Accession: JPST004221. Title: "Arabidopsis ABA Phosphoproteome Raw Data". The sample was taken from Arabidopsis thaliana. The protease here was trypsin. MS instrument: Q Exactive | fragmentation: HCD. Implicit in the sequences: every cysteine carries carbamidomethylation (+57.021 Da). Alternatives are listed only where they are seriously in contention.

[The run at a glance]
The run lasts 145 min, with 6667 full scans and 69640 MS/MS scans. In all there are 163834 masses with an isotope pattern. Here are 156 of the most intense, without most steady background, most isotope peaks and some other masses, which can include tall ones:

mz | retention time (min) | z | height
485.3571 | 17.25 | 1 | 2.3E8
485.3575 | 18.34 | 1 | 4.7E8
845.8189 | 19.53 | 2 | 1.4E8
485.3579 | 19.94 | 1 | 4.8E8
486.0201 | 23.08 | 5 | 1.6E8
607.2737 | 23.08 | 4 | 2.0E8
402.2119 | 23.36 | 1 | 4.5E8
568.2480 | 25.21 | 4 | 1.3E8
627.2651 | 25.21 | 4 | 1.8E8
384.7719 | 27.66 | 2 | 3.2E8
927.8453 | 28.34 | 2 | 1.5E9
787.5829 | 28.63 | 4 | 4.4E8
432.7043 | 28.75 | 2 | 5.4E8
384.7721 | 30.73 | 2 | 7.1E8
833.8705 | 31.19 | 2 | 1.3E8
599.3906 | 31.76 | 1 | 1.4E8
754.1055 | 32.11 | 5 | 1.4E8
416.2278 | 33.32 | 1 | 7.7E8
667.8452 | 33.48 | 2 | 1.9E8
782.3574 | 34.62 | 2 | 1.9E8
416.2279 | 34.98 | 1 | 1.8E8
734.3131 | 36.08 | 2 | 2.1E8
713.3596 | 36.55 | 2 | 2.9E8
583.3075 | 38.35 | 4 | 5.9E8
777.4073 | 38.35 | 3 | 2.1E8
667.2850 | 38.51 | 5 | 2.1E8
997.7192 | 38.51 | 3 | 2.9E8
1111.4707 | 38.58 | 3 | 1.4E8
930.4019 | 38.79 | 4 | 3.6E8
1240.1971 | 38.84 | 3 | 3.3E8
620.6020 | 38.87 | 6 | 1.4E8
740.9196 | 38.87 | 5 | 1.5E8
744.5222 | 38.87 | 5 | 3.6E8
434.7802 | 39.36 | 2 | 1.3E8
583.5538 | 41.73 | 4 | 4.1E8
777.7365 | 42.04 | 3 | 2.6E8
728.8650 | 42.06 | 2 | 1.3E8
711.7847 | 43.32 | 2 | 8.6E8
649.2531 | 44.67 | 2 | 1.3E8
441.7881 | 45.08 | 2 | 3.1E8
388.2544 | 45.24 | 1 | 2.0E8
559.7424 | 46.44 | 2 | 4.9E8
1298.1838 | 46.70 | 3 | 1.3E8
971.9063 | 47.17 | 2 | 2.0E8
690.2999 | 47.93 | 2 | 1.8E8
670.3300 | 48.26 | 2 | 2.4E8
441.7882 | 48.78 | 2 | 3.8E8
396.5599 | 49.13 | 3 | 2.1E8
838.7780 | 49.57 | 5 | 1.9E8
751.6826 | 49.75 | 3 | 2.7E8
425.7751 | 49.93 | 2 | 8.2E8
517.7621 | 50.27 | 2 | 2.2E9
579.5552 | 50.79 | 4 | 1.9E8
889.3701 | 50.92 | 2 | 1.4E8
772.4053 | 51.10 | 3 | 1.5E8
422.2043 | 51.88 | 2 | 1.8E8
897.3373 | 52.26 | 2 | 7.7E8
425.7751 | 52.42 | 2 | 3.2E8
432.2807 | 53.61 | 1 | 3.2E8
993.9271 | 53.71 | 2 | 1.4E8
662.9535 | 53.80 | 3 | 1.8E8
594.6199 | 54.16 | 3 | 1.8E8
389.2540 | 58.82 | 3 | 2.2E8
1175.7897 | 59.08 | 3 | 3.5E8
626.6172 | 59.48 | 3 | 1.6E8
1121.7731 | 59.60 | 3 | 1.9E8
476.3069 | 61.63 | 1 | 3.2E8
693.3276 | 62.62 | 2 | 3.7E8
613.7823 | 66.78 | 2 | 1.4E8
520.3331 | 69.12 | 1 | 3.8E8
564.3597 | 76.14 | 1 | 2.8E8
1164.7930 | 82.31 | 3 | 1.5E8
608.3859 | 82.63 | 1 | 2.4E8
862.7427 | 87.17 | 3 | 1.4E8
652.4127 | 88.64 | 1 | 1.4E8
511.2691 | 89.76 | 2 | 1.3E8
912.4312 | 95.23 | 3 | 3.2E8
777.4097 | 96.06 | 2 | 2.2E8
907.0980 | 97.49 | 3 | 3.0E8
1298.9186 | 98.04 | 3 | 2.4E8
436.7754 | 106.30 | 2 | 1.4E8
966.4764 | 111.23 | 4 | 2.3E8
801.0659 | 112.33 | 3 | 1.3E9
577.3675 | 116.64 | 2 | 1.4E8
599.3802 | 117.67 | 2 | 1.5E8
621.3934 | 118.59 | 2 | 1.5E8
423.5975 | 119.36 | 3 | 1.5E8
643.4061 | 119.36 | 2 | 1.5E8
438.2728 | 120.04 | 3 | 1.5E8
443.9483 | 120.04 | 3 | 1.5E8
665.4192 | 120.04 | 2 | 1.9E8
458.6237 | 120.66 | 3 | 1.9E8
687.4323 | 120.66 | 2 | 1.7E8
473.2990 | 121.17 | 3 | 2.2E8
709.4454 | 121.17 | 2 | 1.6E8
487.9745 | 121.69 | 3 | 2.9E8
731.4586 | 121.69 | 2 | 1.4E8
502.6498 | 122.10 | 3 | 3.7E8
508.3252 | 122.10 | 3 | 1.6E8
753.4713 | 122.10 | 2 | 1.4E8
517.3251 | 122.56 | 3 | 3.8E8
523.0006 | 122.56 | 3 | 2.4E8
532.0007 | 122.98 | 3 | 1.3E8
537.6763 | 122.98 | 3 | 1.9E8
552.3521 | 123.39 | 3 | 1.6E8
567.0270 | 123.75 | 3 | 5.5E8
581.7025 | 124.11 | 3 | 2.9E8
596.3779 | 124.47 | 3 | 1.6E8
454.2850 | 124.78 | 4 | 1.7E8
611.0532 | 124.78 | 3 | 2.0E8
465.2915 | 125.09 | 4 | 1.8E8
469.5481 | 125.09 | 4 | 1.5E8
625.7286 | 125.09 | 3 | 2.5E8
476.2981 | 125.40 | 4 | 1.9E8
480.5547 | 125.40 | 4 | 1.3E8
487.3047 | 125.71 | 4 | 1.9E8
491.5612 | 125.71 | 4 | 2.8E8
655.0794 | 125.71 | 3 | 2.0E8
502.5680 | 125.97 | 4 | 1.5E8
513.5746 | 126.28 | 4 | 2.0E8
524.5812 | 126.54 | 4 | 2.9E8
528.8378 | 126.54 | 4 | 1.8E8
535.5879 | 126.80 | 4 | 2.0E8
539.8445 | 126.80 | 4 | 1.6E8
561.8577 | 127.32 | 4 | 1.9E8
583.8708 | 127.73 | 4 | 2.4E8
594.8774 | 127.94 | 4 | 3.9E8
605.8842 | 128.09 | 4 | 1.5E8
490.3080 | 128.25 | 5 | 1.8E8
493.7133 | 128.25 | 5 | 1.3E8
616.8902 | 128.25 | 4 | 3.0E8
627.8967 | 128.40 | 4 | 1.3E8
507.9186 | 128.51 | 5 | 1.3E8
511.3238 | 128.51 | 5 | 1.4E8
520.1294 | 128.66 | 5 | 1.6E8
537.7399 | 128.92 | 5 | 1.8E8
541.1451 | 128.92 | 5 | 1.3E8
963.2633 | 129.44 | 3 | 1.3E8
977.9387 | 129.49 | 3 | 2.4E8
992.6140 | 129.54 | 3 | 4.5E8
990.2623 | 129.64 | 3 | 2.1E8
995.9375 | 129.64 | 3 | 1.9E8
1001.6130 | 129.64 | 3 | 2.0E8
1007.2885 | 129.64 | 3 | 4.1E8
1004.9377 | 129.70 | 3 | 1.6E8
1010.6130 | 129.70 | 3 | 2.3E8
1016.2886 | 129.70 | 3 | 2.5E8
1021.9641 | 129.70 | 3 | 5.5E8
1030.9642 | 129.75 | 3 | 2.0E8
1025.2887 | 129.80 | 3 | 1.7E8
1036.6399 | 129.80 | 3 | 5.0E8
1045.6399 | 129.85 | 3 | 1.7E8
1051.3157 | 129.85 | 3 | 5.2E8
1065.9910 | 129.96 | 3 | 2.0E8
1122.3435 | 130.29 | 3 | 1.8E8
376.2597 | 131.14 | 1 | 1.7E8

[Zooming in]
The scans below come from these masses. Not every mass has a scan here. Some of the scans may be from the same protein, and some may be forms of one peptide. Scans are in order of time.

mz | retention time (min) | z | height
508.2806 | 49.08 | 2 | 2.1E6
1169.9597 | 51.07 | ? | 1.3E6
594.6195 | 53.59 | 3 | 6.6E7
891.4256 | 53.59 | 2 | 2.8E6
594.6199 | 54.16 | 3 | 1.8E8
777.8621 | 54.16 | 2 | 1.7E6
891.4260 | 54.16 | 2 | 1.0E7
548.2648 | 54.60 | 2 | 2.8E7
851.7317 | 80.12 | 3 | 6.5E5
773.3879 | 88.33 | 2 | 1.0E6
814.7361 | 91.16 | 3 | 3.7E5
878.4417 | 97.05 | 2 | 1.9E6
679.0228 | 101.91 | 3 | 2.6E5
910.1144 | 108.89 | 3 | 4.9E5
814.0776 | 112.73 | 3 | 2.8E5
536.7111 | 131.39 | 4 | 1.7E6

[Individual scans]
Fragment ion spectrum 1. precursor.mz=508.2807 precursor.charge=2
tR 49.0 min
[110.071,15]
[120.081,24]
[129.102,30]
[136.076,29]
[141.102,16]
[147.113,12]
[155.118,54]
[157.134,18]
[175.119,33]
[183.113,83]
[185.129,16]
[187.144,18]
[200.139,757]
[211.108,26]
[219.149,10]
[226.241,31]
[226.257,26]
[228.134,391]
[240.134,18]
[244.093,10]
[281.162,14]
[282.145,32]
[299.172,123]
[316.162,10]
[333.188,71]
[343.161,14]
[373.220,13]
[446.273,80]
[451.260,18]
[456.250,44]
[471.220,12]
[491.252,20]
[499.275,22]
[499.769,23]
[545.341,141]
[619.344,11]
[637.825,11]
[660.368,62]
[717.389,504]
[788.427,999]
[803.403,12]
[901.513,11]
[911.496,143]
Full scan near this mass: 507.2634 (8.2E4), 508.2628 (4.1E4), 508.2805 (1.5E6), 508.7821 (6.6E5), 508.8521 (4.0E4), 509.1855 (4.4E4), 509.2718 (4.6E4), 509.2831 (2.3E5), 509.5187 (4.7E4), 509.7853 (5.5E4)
Possible peptides:
1) NLAGDVIGTR | 0.99
Fragment matches: int LA-CO (157.13), y1 (175.12), int LA (185.13), a2 (200.14), b2-NH3 (211.11), b2 (228.13), int AGD (244.09), b3-H2O (281.16), b3-NH3 (282.15), b3 (299.17), y3-NH3 (316.16), y3 (333.19), int AGDV (343.16), y4 (446.27), y9++ (451.26), b5 (471.22), p-H2O++ (499.28), p-NH3++ (499.77), y5 (545.34), y6 (660.37), y7 (717.39), y8 (788.43), y9 (901.51)

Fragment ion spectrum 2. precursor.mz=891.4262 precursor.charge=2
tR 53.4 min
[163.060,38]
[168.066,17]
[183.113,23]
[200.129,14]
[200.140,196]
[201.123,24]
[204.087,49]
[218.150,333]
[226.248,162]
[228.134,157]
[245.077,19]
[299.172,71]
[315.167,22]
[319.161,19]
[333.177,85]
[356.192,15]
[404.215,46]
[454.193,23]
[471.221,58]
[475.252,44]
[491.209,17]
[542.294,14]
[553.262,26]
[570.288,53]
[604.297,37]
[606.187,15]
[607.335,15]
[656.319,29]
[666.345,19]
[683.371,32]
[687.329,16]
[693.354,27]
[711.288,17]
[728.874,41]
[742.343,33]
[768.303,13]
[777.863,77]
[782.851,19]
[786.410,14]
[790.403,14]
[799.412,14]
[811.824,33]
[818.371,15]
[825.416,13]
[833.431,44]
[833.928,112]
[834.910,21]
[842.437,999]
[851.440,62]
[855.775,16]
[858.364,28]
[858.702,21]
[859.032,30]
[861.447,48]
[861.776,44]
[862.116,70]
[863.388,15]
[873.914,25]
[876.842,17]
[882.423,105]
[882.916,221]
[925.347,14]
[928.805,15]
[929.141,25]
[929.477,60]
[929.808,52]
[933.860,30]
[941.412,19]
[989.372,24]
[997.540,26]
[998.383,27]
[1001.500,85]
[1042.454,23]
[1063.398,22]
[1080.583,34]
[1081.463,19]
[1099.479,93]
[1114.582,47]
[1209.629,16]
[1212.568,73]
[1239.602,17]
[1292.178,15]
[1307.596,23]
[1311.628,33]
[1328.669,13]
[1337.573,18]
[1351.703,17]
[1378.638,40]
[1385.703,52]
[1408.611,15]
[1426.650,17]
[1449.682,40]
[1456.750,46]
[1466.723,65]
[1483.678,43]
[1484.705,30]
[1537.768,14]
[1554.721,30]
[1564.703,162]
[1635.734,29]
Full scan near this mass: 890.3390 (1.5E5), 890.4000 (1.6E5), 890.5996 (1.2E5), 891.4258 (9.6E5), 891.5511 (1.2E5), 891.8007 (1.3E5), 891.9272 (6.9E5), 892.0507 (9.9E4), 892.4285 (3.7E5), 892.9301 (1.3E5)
Against scan 1, the neutral mass is about 766.29 Da heavier. The peaks in common include scan 1's b2, b3 and b5. Moved by the same mass: that scan's y1 to 941.41 (y8 here), y3 to 1099.48 (y10 here), y4 to 1212.57 (y11 here), y5 to 1311.63 (y12 here), y6 to 1426.65 (y13 here).
Possible peptides:
1) NLAGDVIGTRT(+79.97)EAADAK | 0.90
2) NLAGDVIGT(+79.97)RTEAADAK | 0.05
Positional isomers that this scan does not fully resolve.
Fragment matches (top candidate): a2 (200.14), y2-NH3 (201.12), y2 (218.15), b2 (228.13), b3 (299.17), y3-H2O (315.17), y3 (333.18), b4 (356.19), y4 (404.22), b5-NH3 (454.19), b5 (471.22), y5 (475.25), a6 (542.29), b6-NH3 (553.26), b6 (570.29), y6 (604.30), y12-H3PO4++ (607.34), y12++ (656.32), b7-NH3 (666.35), b7 (683.37), y7-H3PO4 (687.33), y14-H3PO4++ (693.35), y15-H3PO4++ (728.87), y14++ (742.34), y15++ (777.86), b15++ (782.85), b16++ (818.37), p-H3PO4++ (842.44), p-H2O++ (882.42), p-NH3++ (882.92), y8 (941.41), b10 (997.54), y10-H3PO4 (1001.50), y9 (1042.45), b11-H3PO4 (1080.58), y10-H2O (1081.46), y10 (1099.48), y11-H3PO4 (1114.58), b12-H3PO4 (1209.63), y11 (1212.57), b12 (1307.60), y12 (1311.63), y13-H3PO4 (1328.67), b14-H3PO4 (1351.70), b13 (1378.64), y14-H3PO4 (1385.70), y13 (1426.65), b14 (1449.68), y15-H3PO4 (1456.75), b15-H3PO4 (1466.72), y14 (1483.68), b16-H3PO4 (1537.77), y15 (1554.72), b15 (1564.70), b16 (1635.73)

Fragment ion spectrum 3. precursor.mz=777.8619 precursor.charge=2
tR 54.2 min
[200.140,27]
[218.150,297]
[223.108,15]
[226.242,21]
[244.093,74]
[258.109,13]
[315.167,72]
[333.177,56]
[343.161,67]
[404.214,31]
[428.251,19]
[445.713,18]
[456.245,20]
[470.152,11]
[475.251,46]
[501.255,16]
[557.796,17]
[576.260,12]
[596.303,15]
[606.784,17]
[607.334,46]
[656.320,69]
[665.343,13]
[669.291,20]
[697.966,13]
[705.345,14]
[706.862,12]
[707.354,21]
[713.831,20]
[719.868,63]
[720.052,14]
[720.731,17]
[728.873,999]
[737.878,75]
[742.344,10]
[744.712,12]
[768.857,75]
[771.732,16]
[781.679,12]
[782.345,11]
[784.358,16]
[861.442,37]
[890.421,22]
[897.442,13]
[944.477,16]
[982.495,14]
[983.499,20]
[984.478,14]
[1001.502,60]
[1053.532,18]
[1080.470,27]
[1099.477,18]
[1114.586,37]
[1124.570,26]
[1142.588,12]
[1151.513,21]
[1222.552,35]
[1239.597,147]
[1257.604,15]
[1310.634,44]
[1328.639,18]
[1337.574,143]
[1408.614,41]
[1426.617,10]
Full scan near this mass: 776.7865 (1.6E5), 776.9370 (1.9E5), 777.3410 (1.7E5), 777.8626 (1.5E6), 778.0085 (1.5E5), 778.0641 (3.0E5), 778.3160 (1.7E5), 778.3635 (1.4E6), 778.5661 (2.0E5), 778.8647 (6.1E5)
Compared with scan 2, this peptide measures about 227.13 Da lighter. Recurring here: scan 2's y2, y3, y4, y5, y10, y12++ and y14++. Shifted by that mass: scan 2's b5 to 244.09 (b3 here), b6 to 343.16 (b4 here), b7 to 456.25 (b5 here), b12 to 1080.47 (b10 here), b13 to 1151.51 (b11 here).
Possible peptides:
1) AGDVIGT(+79.97)RTEAADAK | 0.99
Fragment matches: y2-H2O (200.14), y2 (218.15), b3 (244.09), int AAD (258.11), y3-H2O (315.17), y3 (333.18), b4 (343.16), y4 (404.21), a5 (428.25), b5 (456.25), y5 (475.25), y10-H3PO4++ (501.26), y11-H3PO4++ (557.80), b11++ (576.26), b7-H3PO4 (596.30), y11++ (606.78), y12-H3PO4++ (607.33), y12++ (656.32), b13++ (669.29), y7 (705.35), y13++ (713.83), p-H3PO4++ (728.87), y14++ (742.34), p-H2O++ (768.86), y8 (861.44), y9-H3PO4 (944.48), b10-H3PO4 (982.50), y10-H3PO4 (1001.50), b11-H3PO4 (1053.53), b10 (1080.47), y10 (1099.48), y11-H3PO4 (1114.59), b12-H3PO4 (1124.57), b11 (1151.51), b12 (1222.55), b13-H3PO4 (1239.60), b14-H3PO4 (1310.63), b13 (1337.57), b14 (1408.61)

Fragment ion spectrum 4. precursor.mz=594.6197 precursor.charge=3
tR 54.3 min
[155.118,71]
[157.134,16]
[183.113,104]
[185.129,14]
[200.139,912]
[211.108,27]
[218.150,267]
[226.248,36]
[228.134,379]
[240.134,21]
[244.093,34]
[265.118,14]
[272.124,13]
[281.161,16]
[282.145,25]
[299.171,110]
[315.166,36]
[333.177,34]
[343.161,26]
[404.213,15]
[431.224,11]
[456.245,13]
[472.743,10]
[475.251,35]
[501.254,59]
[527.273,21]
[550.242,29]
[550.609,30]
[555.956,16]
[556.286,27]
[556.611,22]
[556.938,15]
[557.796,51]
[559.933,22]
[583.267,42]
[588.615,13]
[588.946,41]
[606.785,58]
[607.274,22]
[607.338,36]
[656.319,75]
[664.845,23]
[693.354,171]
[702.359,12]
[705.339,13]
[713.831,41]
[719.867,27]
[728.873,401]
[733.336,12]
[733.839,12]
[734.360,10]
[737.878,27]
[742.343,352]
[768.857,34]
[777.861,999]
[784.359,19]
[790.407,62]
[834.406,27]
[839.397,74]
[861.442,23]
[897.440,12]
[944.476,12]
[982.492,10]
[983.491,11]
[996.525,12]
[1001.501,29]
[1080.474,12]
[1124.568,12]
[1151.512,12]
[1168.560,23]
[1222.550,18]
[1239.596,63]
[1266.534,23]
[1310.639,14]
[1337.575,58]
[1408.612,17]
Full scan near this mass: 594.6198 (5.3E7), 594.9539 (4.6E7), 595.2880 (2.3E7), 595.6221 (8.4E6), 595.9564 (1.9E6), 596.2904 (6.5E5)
Same neutral mass as scan 2, in a different charge state. A modification may sit on another residue here, which would move the fragments between the two sites. Shared peaks include scan 2's b3, y2, y3, y4, y5, y12++, y14++ and y15++.
Possible peptides:
1) NLAGDVIGT(+79.97)RTEAADAK | 0.99
Fragment matches: int LA-CO (157.13), int LA (185.13), a2 (200.14), b2-NH3 (211.11), y2 (218.15), b2 (228.13), int AGD (244.09), int GDV (272.12), b3-H2O (281.16), b3-NH3 (282.15), b3 (299.17), y3-H2O (315.17), y3 (333.18), int AGDV (343.16), y4 (404.21), y8++ (431.22), y9-H3PO4++ (472.74), y5 (475.25), y10-H3PO4++ (501.25), y10++ (550.24), y11-H3PO4++ (557.80), p-H2O+++ (588.62), p-NH3+++ (588.95), y11++ (606.79), y12++ (656.32), y13-H3PO4++ (664.85), y14-H3PO4++ (693.35), y7 (705.34), y13++ (713.83), y15-H3PO4++ (728.87), y14-H2O++ (733.34), y14-H2O++ M+1 (733.84), y14++ (742.34), y15-H2O++ (768.86), y15++ (777.86), y16++ (834.41), y8 (861.44), y9-H3PO4 (944.48), y10-H3PO4 (1001.50)

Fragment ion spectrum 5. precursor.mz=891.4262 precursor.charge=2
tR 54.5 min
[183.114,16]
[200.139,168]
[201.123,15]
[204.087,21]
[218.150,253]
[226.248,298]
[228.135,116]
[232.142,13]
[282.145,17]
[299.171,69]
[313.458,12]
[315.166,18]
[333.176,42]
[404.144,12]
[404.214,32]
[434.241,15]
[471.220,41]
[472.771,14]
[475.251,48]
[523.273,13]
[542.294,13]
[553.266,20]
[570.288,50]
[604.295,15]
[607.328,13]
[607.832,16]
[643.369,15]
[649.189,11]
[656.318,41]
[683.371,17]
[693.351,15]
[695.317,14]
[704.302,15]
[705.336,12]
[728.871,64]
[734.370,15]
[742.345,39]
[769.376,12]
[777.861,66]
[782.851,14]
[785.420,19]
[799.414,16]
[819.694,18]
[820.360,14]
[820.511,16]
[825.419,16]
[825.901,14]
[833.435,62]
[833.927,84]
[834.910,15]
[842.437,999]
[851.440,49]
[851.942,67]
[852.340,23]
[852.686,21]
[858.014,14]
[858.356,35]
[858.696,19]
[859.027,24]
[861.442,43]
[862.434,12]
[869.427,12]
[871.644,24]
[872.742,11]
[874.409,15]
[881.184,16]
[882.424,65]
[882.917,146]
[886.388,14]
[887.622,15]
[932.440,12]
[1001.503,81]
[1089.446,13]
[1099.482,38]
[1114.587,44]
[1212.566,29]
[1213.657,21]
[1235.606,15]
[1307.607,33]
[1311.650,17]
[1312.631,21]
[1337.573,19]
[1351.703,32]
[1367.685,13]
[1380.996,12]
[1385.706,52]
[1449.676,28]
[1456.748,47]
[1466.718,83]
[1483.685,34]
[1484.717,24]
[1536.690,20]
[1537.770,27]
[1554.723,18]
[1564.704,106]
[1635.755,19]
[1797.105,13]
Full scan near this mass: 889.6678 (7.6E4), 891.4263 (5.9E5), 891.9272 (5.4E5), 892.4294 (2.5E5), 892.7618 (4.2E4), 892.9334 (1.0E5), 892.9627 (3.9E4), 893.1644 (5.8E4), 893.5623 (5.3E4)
The same precursor as scan 2. A modification may sit on another residue here, which would move the fragments between the two sites. Recurring here: scan 2's y6, y10, y11, y12++, y14, y14++, y15 and y15++.
Possible peptides:
1) NLAGDVIGT(+79.97)RTEAADAK | 0.98
Fragment matches: a2 (200.14), y2-NH3 (201.12), y2 (218.15), b2 (228.14), b3-NH3 (282.15), b3 (299.17), y3-H2O (315.17), y3 (333.18), y4 (404.21), b5 (471.22), y5 (475.25), a6 (542.29), b6-NH3 (553.27), b6 (570.29), y6 (604.30), y12-H3PO4++ (607.33), y12-H3PO4++ M+1 (607.83), y12++ (656.32), b7 (683.37), y14-H3PO4++ (693.35), y7 (705.34), y15-H3PO4++ (728.87), y14++ (742.35), b16-H3PO4++ (769.38), y15++ (777.86), b15++ (782.85), y16-H3PO4++ (785.42), y16-NH3++ (825.90), p-H3PO4++ (842.44), y8 (861.44), p-H2O++ (882.42), p-NH3++ (882.92), y10-H3PO4 (1001.50), y10 (1099.48), y11-H3PO4 (1114.59), y11 (1212.57), y12-H3PO4 (1213.66), b12 (1307.61), b14-H3PO4 (1351.70), y14-H3PO4 (1385.71), b14 (1449.68), y15-H3PO4 (1456.75), b15-H3PO4 (1466.72), y14 (1483.69), y15-H2O (1536.69), b16-H3PO4 (1537.77), y15 (1554.72), b15 (1564.70), b16 (1635.76)

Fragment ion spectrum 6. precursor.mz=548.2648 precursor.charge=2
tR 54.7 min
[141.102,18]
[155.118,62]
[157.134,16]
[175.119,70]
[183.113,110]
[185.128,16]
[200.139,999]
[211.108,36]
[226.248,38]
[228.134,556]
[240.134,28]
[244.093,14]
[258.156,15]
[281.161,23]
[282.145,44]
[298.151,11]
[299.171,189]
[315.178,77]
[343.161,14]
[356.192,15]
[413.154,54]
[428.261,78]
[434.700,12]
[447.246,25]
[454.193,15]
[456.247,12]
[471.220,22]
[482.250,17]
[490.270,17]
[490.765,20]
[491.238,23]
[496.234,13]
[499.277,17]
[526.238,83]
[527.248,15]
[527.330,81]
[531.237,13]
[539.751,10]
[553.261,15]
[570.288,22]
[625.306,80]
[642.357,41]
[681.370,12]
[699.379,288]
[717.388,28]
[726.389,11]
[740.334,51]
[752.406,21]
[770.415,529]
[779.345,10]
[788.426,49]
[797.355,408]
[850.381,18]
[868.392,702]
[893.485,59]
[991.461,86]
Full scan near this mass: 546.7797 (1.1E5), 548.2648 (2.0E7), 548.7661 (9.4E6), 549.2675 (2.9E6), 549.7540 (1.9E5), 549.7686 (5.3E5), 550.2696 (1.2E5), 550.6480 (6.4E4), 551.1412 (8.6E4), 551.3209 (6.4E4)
Compared with scan 1, the neutral mass is about 79.97 Da heavier. The peaks in common include scan 1's b2, b3, b5 and y1. Shifted by that mass: scan 1's y3 to 413.15, y4 to 526.24, y5 to 625.31, y6 to 740.33, y7 to 797.36.
Possible peptides:
1) NLAGDVIGT(+79.97)R | 0.99
Fragment matches: int LA-CO (157.13), y1 (175.12), int LA (185.13), a2 (200.14), b2-NH3 (211.11), b2 (228.13), int AGD (244.09), y2-H3PO4 (258.16), b3-H2O (281.16), b3-NH3 (282.15), b3 (299.17), y3-H3PO4 (315.18), int AGDV (343.16), b4 (356.19), y3 (413.15), y4-H3PO4 (428.26), y8++ (434.70), b5-NH3 (454.19), b5 (471.22), y9++ (491.24), p-H3PO4++ (499.28), y4 (526.24), y5-H3PO4 (527.33), p-NH3++ (539.75), b6-NH3 (553.26), b6 (570.29), y5 (625.31), y6-H3PO4 (642.36), y7-H3PO4 (699.38), y6 (740.33), y8-H3PO4 (770.42), y7-H2O (779.35), y7 (797.36), y8-H2O (850.38), y8 (868.39)

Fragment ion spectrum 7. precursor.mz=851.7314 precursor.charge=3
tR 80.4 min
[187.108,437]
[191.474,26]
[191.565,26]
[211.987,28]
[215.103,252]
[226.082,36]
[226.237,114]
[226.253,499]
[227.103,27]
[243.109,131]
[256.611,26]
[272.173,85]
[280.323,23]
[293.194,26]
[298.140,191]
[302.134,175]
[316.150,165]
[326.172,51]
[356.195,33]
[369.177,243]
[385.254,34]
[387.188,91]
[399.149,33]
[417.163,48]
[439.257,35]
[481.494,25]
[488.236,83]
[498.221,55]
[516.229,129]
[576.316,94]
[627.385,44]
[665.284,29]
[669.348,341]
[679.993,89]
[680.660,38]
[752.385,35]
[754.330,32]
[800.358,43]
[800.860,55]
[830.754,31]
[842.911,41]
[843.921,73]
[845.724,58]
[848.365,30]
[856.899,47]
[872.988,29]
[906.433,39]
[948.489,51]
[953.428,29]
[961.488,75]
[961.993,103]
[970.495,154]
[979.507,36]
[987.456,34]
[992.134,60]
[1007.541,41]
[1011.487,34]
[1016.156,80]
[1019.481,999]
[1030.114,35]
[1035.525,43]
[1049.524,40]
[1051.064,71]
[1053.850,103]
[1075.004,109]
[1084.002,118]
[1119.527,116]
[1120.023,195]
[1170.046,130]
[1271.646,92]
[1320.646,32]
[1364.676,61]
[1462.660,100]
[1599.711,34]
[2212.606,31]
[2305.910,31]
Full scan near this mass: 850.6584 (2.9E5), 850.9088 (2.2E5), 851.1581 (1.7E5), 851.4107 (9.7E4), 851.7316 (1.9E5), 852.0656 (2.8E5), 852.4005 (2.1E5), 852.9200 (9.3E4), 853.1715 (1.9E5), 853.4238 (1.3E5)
Possible peptides:
1) DVTAEPEVIHPQAQSTT(+79.97)PNWPR | 0.70
2) DVTAEPEVIHPQAQS(+79.97)TTPNWPR | 0.20
3) DVTAEPEVIHPQAQST(+79.97)TPNWPR | 0.10
Positional isomers that this scan does not fully resolve.
Fragment matches (top candidate): a2 (187.11), b2 (215.10), int EP (227.10), y2 (272.17), b3-H2O (298.14), int TAE (302.13), b3 (316.15), int PEV (326.17), b4-H2O (369.18), b4 (387.19), int PEVI (439.26), a5 (488.24), b5-H2O (498.22), b5 (516.23), int PEVIH (576.32), y5 (669.35), y6-H3PO4 (752.39), y13++ (800.36), y13++ M+1 (800.86), p-H2O+++ (845.72), y14++ (856.90), y15++ (906.43), y17-H3PO4++ (970.50), y17++ (1019.48), y18-H2O++ (1075.00), y18++ (1084.00), y19++ (1119.53), y19++ M+1 (1120.02), y20++ (1170.05), y12-H3PO4 (1364.68), y12 (1462.66), y13 (1599.71)

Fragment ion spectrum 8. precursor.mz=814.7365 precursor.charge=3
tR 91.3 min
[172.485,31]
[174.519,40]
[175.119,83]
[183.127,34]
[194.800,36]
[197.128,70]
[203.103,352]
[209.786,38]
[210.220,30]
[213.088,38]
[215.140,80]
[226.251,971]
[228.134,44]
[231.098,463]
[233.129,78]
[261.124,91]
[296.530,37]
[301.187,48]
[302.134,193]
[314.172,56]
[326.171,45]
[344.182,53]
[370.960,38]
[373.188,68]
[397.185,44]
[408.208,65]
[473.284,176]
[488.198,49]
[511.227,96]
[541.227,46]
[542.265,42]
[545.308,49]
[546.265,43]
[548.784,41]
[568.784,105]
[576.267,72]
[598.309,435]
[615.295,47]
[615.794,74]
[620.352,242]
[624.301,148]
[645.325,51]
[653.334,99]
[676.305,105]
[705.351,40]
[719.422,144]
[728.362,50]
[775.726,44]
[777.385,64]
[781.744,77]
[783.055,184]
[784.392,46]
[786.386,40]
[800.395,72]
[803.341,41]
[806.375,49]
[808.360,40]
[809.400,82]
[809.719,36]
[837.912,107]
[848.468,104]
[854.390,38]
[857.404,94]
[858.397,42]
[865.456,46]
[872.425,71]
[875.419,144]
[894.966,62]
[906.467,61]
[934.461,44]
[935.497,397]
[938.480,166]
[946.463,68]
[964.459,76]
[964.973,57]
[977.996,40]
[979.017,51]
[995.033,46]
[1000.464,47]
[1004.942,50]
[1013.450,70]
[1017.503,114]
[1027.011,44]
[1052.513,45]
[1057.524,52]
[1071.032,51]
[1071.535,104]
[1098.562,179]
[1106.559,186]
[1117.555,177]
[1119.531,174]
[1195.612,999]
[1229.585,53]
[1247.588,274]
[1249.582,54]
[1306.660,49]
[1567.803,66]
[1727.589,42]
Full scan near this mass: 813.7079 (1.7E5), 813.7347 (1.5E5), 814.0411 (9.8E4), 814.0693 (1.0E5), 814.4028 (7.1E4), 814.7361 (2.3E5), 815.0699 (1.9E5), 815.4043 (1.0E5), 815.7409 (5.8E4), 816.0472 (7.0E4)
Possible peptides:
1) TEAADAKSTPFQPYSEVFGIQR | 0.99
Fragment matches: y1 (175.12), a2 (203.10), b2-H2O (213.09), b2 (231.10), int PY-CO (233.13), int PY (261.12), b3 (302.13), int PFQ (373.19), y4 (473.28), b5 (488.20), b6-H2O (541.23), int PYSEV (576.27), y10++ (598.31), b12-H2O++ (615.30), b12-NH3++ (615.79), y5 (620.35), b12++ (624.30), y11-H2O++ (653.33), y6 (719.42), y13++ (784.39), y7 (848.47), b9-H2O (857.40), b9 (875.42), y8 (935.50), y17++ (978.00), y18-NH3++ (1027.01), y19++ (1071.03), y19++ M+1 (1071.54), y9 (1098.56), y20++ (1106.56), b11 (1119.53), y10 (1195.61), b12-H2O (1229.59), b12 (1247.59), y11-NH3 (1306.66), y13 (1567.80)

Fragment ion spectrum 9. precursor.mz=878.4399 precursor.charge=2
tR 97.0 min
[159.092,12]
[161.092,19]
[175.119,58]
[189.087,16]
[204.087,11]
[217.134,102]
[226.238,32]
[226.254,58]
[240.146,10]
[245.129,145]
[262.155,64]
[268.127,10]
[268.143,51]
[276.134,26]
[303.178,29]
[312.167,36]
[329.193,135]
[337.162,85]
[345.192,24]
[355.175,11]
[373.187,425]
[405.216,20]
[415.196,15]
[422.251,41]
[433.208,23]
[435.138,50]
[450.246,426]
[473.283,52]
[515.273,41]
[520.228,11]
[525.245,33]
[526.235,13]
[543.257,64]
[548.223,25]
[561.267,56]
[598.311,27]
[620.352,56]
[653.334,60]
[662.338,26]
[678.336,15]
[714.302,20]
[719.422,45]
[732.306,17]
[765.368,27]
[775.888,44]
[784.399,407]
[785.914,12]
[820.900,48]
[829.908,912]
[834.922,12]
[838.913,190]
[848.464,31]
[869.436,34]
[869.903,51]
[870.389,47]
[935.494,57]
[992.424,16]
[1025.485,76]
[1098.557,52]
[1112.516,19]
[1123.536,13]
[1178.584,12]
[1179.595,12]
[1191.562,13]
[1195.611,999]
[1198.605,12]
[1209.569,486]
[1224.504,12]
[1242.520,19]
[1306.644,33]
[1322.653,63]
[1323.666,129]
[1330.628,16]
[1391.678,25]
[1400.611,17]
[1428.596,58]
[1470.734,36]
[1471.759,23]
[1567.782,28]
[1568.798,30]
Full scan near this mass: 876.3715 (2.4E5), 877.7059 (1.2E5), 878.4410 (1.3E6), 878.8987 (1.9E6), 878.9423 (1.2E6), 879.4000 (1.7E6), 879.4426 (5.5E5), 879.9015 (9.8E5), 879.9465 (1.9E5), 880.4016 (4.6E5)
Possible peptides:
1) STPFQPYSEVFGIQR | 0.50
2) STPFQPYSEVFGLQR | 0.50
Mass alone cannot separate the I and L versions.
Fragment matches (top candidate): a2 (161.09), y1 (175.12), b2 (189.09), b3-H2O (268.13), y2 (303.18), int PFQ (373.19), a4 (405.22), b4-H2O (415.20), b4 (433.21), y4 (473.28), b5-H2O (543.26), b5 (561.27), y10++ (598.31), y5 (620.35), y11-H2O++ (653.33), y11++ (662.34), y6 (719.42), y13-NH3++ (775.89), y13++ (784.40), y14++ (834.92), y7 (848.46), p-H2O++ (869.44), y8 (935.49), y9 (1098.56), y10-NH3 (1178.58), y10-NH3 M+1 (1179.60), y10 (1195.61), y11-NH3 (1306.64), y11 (1323.67), y12 (1470.73), y13 (1567.78), y13 M+1 (1568.80)

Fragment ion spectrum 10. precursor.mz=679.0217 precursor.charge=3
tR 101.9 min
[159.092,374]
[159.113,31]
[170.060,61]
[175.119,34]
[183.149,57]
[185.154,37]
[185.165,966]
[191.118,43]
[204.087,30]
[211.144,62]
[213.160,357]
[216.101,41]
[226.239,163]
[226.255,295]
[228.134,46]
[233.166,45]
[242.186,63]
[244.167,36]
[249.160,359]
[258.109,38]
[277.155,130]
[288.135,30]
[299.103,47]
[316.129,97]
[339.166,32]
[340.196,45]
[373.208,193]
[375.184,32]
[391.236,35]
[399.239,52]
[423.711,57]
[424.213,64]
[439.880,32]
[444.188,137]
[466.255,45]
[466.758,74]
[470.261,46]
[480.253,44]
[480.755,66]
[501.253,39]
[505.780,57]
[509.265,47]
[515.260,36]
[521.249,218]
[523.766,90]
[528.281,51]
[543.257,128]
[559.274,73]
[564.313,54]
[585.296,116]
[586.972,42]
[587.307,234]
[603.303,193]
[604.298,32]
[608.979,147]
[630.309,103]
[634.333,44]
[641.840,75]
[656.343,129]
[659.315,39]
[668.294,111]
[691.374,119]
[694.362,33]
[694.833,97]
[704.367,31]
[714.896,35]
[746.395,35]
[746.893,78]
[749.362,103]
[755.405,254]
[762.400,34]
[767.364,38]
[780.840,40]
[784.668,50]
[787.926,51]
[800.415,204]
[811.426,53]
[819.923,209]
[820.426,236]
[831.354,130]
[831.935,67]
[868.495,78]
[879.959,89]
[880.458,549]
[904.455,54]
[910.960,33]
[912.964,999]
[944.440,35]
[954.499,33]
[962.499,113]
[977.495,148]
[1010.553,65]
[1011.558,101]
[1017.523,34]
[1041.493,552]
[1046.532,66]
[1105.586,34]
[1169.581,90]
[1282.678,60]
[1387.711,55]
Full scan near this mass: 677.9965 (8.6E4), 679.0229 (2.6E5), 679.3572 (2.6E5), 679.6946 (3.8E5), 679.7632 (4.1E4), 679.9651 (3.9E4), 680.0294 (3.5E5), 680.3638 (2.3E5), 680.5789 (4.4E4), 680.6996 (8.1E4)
Possible peptides:
1) LYPGGKFFDPLGLAADPEK | 0.40
2) something else | 0.60
Fragment matches: a2 (249.16), b2 (277.16), y3 (373.21), y10++ (505.78), y5 (559.27), y17+++ (586.97), y6 (630.31), b7-NH3 (746.40), y8 (800.42), b16++ (831.94), y17++ (879.96), b17++ (880.46), y10 (1010.55)

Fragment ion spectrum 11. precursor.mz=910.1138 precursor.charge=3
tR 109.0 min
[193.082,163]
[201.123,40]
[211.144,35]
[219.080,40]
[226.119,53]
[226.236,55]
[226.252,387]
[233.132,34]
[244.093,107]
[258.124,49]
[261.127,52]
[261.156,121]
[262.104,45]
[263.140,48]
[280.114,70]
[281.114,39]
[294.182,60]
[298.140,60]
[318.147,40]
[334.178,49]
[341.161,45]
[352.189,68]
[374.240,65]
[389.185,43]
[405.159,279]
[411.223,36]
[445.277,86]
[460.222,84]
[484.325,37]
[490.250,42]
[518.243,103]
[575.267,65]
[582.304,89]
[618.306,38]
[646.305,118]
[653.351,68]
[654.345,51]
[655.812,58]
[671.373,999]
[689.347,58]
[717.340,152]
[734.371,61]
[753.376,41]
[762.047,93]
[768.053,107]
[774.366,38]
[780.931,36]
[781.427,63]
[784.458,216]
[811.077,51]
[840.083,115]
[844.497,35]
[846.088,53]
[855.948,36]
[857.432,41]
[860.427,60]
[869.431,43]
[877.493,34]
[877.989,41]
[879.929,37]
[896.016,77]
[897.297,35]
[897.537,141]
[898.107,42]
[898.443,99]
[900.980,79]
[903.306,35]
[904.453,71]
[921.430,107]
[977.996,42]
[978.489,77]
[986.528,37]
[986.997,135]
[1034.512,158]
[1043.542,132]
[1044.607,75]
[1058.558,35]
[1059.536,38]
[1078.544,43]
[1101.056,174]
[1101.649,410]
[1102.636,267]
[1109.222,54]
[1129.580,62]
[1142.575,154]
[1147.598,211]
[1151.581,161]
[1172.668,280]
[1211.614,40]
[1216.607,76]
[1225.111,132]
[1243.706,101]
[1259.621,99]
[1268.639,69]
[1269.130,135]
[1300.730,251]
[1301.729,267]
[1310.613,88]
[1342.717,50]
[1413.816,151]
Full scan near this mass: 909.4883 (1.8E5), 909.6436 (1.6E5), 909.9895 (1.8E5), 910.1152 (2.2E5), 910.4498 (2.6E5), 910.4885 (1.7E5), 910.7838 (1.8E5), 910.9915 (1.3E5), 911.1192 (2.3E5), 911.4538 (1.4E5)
Possible peptides:
1) GPLNNW(+3.99)ATHLSDPLHTTIIDTFSSS | 0.25
2) something else | 0.75
Fragment matches: y2 (193.08), y3-H2O (262.10), y3 (280.11), b12++ (655.81), y8 (869.43), b16++ (879.93), b18-H2O++ (978.00), b18-NH3++ (978.49), b18++ (987.00), b19++ (1043.54), b20++ (1101.06), b21-H2O++ (1142.58), b21++ (1151.58), b22-NH3++ (1216.61), b22++ (1225.11), b23-H2O++ (1259.62), b23++ (1268.64), b12 (1310.61)

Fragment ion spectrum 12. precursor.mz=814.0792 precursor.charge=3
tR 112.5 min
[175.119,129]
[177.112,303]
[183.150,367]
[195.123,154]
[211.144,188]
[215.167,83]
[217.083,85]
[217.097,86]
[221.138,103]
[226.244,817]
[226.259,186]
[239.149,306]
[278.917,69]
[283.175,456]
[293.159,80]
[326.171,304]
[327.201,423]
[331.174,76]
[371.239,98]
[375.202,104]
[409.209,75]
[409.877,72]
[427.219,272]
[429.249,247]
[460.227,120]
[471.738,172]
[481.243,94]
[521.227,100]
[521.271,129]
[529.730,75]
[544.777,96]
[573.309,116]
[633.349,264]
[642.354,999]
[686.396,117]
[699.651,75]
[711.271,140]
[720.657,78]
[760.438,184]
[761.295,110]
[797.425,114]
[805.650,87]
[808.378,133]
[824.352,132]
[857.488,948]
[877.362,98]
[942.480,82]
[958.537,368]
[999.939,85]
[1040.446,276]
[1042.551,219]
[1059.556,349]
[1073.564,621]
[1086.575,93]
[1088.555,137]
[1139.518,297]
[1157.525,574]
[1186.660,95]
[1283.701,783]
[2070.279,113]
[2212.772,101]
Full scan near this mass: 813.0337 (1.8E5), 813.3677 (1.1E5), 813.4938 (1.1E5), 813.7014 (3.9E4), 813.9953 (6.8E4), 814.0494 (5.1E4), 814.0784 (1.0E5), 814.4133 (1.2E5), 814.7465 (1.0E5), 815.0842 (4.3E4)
Possible peptides:
1) KQAS(+79.97)SELFSVPIDTPPELVFR | 0.55
2) KQASS(+79.97)ELFSVPIDTPPELVFR | 0.40
Positional isomers that this scan does not fully resolve.
Fragment matches (top candidate): y1 (175.12), int PI-CO (183.15), int PI (211.14), int SE (217.08), b2-H2O (239.15), int PID (326.17), int PIDT (427.22), y7++ (429.25), b9++ (529.73), y11-H2O++ (633.35), y11++ (642.35), b6 (711.27), y6 (760.44), b7 (824.35), y7 (857.49), y8 (958.54), b9-H2O (1040.45), b10-H3PO4 (1059.56), y9 (1073.56), b10-H2O (1139.52), b10 (1157.53), y11 (1283.70)

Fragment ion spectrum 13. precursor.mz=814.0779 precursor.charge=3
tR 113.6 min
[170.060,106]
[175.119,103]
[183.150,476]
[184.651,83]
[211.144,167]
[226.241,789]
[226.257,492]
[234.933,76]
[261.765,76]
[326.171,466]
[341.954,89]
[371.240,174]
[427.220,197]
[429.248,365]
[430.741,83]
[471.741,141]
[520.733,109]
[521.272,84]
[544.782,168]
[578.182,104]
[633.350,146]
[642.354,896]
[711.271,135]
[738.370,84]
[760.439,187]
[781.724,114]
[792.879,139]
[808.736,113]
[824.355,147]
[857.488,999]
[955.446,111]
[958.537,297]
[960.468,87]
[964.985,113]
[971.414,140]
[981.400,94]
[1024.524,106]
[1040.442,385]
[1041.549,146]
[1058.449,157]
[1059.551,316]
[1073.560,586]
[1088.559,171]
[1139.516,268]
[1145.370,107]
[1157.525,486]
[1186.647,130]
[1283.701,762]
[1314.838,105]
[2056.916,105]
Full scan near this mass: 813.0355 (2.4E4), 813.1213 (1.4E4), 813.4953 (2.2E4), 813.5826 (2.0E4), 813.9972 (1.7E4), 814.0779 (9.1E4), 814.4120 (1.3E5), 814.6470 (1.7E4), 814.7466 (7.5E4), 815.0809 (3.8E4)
Possible peptides:
1) KQAS(+79.97)SELFSVPIDTPPELVFR | 0.60
2) KQASS(+79.97)ELFSVPIDTPPELVFR | 0.35
Positional isomers that this scan does not fully resolve.
Fragment matches (top candidate): y1 (175.12), int PI-CO (183.15), int PI (211.14), int PID (326.17), int PIDT (427.22), y7++ (429.25), y11-H2O++ (633.35), y11++ (642.35), b6 (711.27), y6 (760.44), b7 (824.36), y7 (857.49), y8 (958.54), b9-H2O (1040.44), b9 (1058.45), b10-H3PO4 (1059.55), y9 (1073.56), b10-H2O (1139.52), b10 (1157.53), y10 (1186.65), y11 (1283.70)

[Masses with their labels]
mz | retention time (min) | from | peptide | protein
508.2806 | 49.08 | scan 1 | NLAGDVIGTR | LHCB4.1
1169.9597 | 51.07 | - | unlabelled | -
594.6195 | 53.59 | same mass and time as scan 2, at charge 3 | NLAGDVIGTRT(+79.97)EAADAK (site uncertain) | LHCB4.1
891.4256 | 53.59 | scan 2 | NLAGDVIGTRT(+79.97)EAADAK (site uncertain) | LHCB4.1
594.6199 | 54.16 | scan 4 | NLAGDVIGT(+79.97)RTEAADAK | LHCB4.1
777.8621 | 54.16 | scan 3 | AGDVIGT(+79.97)RTEAADAK | LHCB4.1
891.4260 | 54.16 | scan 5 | NLAGDVIGT(+79.97)RTEAADAK | LHCB4.1
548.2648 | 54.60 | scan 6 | NLAGDVIGT(+79.97)R | LHCB4.1
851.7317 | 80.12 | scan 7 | DVTAEPEVIHPQAQSTT(+79.97)PNWPR (site uncertain) | LCBK1
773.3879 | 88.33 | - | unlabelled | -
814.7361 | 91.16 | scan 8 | TEAADAKSTPFQPYSEVFGIQR | LHCB4.1
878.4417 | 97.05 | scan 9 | STPFQPYSEVFGIQR (I or L uncertain) | LHCB4.1 (or a close relative)
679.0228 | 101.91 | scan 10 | LYPGGKFFDPLGLAADPEK (only a guess) | LHCB4.1, if the peptide is right
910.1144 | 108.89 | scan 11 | GPLNNW(+3.99)ATHLSDPLHTTIIDTFSSS (only a guess) | LHCB4.1 (or a close relative), if the peptide is right
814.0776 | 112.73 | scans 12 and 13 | KQAS(+79.97)SELFSVPIDTPPELVFR (site uncertain) | LCBK1
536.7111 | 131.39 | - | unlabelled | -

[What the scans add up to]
- Scans 1, 2, 3, 4, 5, 6, 8 and 9: 5 peptides of Chlorophyll a-b binding protein CP29.1, chloroplastic (LHCB4.1, Q07473). These scans cover residues 104-135 of its 290 residues. 1 of the peptides could also come from a close relative. Scans 10 and 11 may belong here too.
- Scans 7, 12 and 13: 2 peptides of Sphingoid long-chain bases kinase 1 (LCBK1, Q9LRB0). These scans cover residues 223-243 and 528-549 of its 763 residues.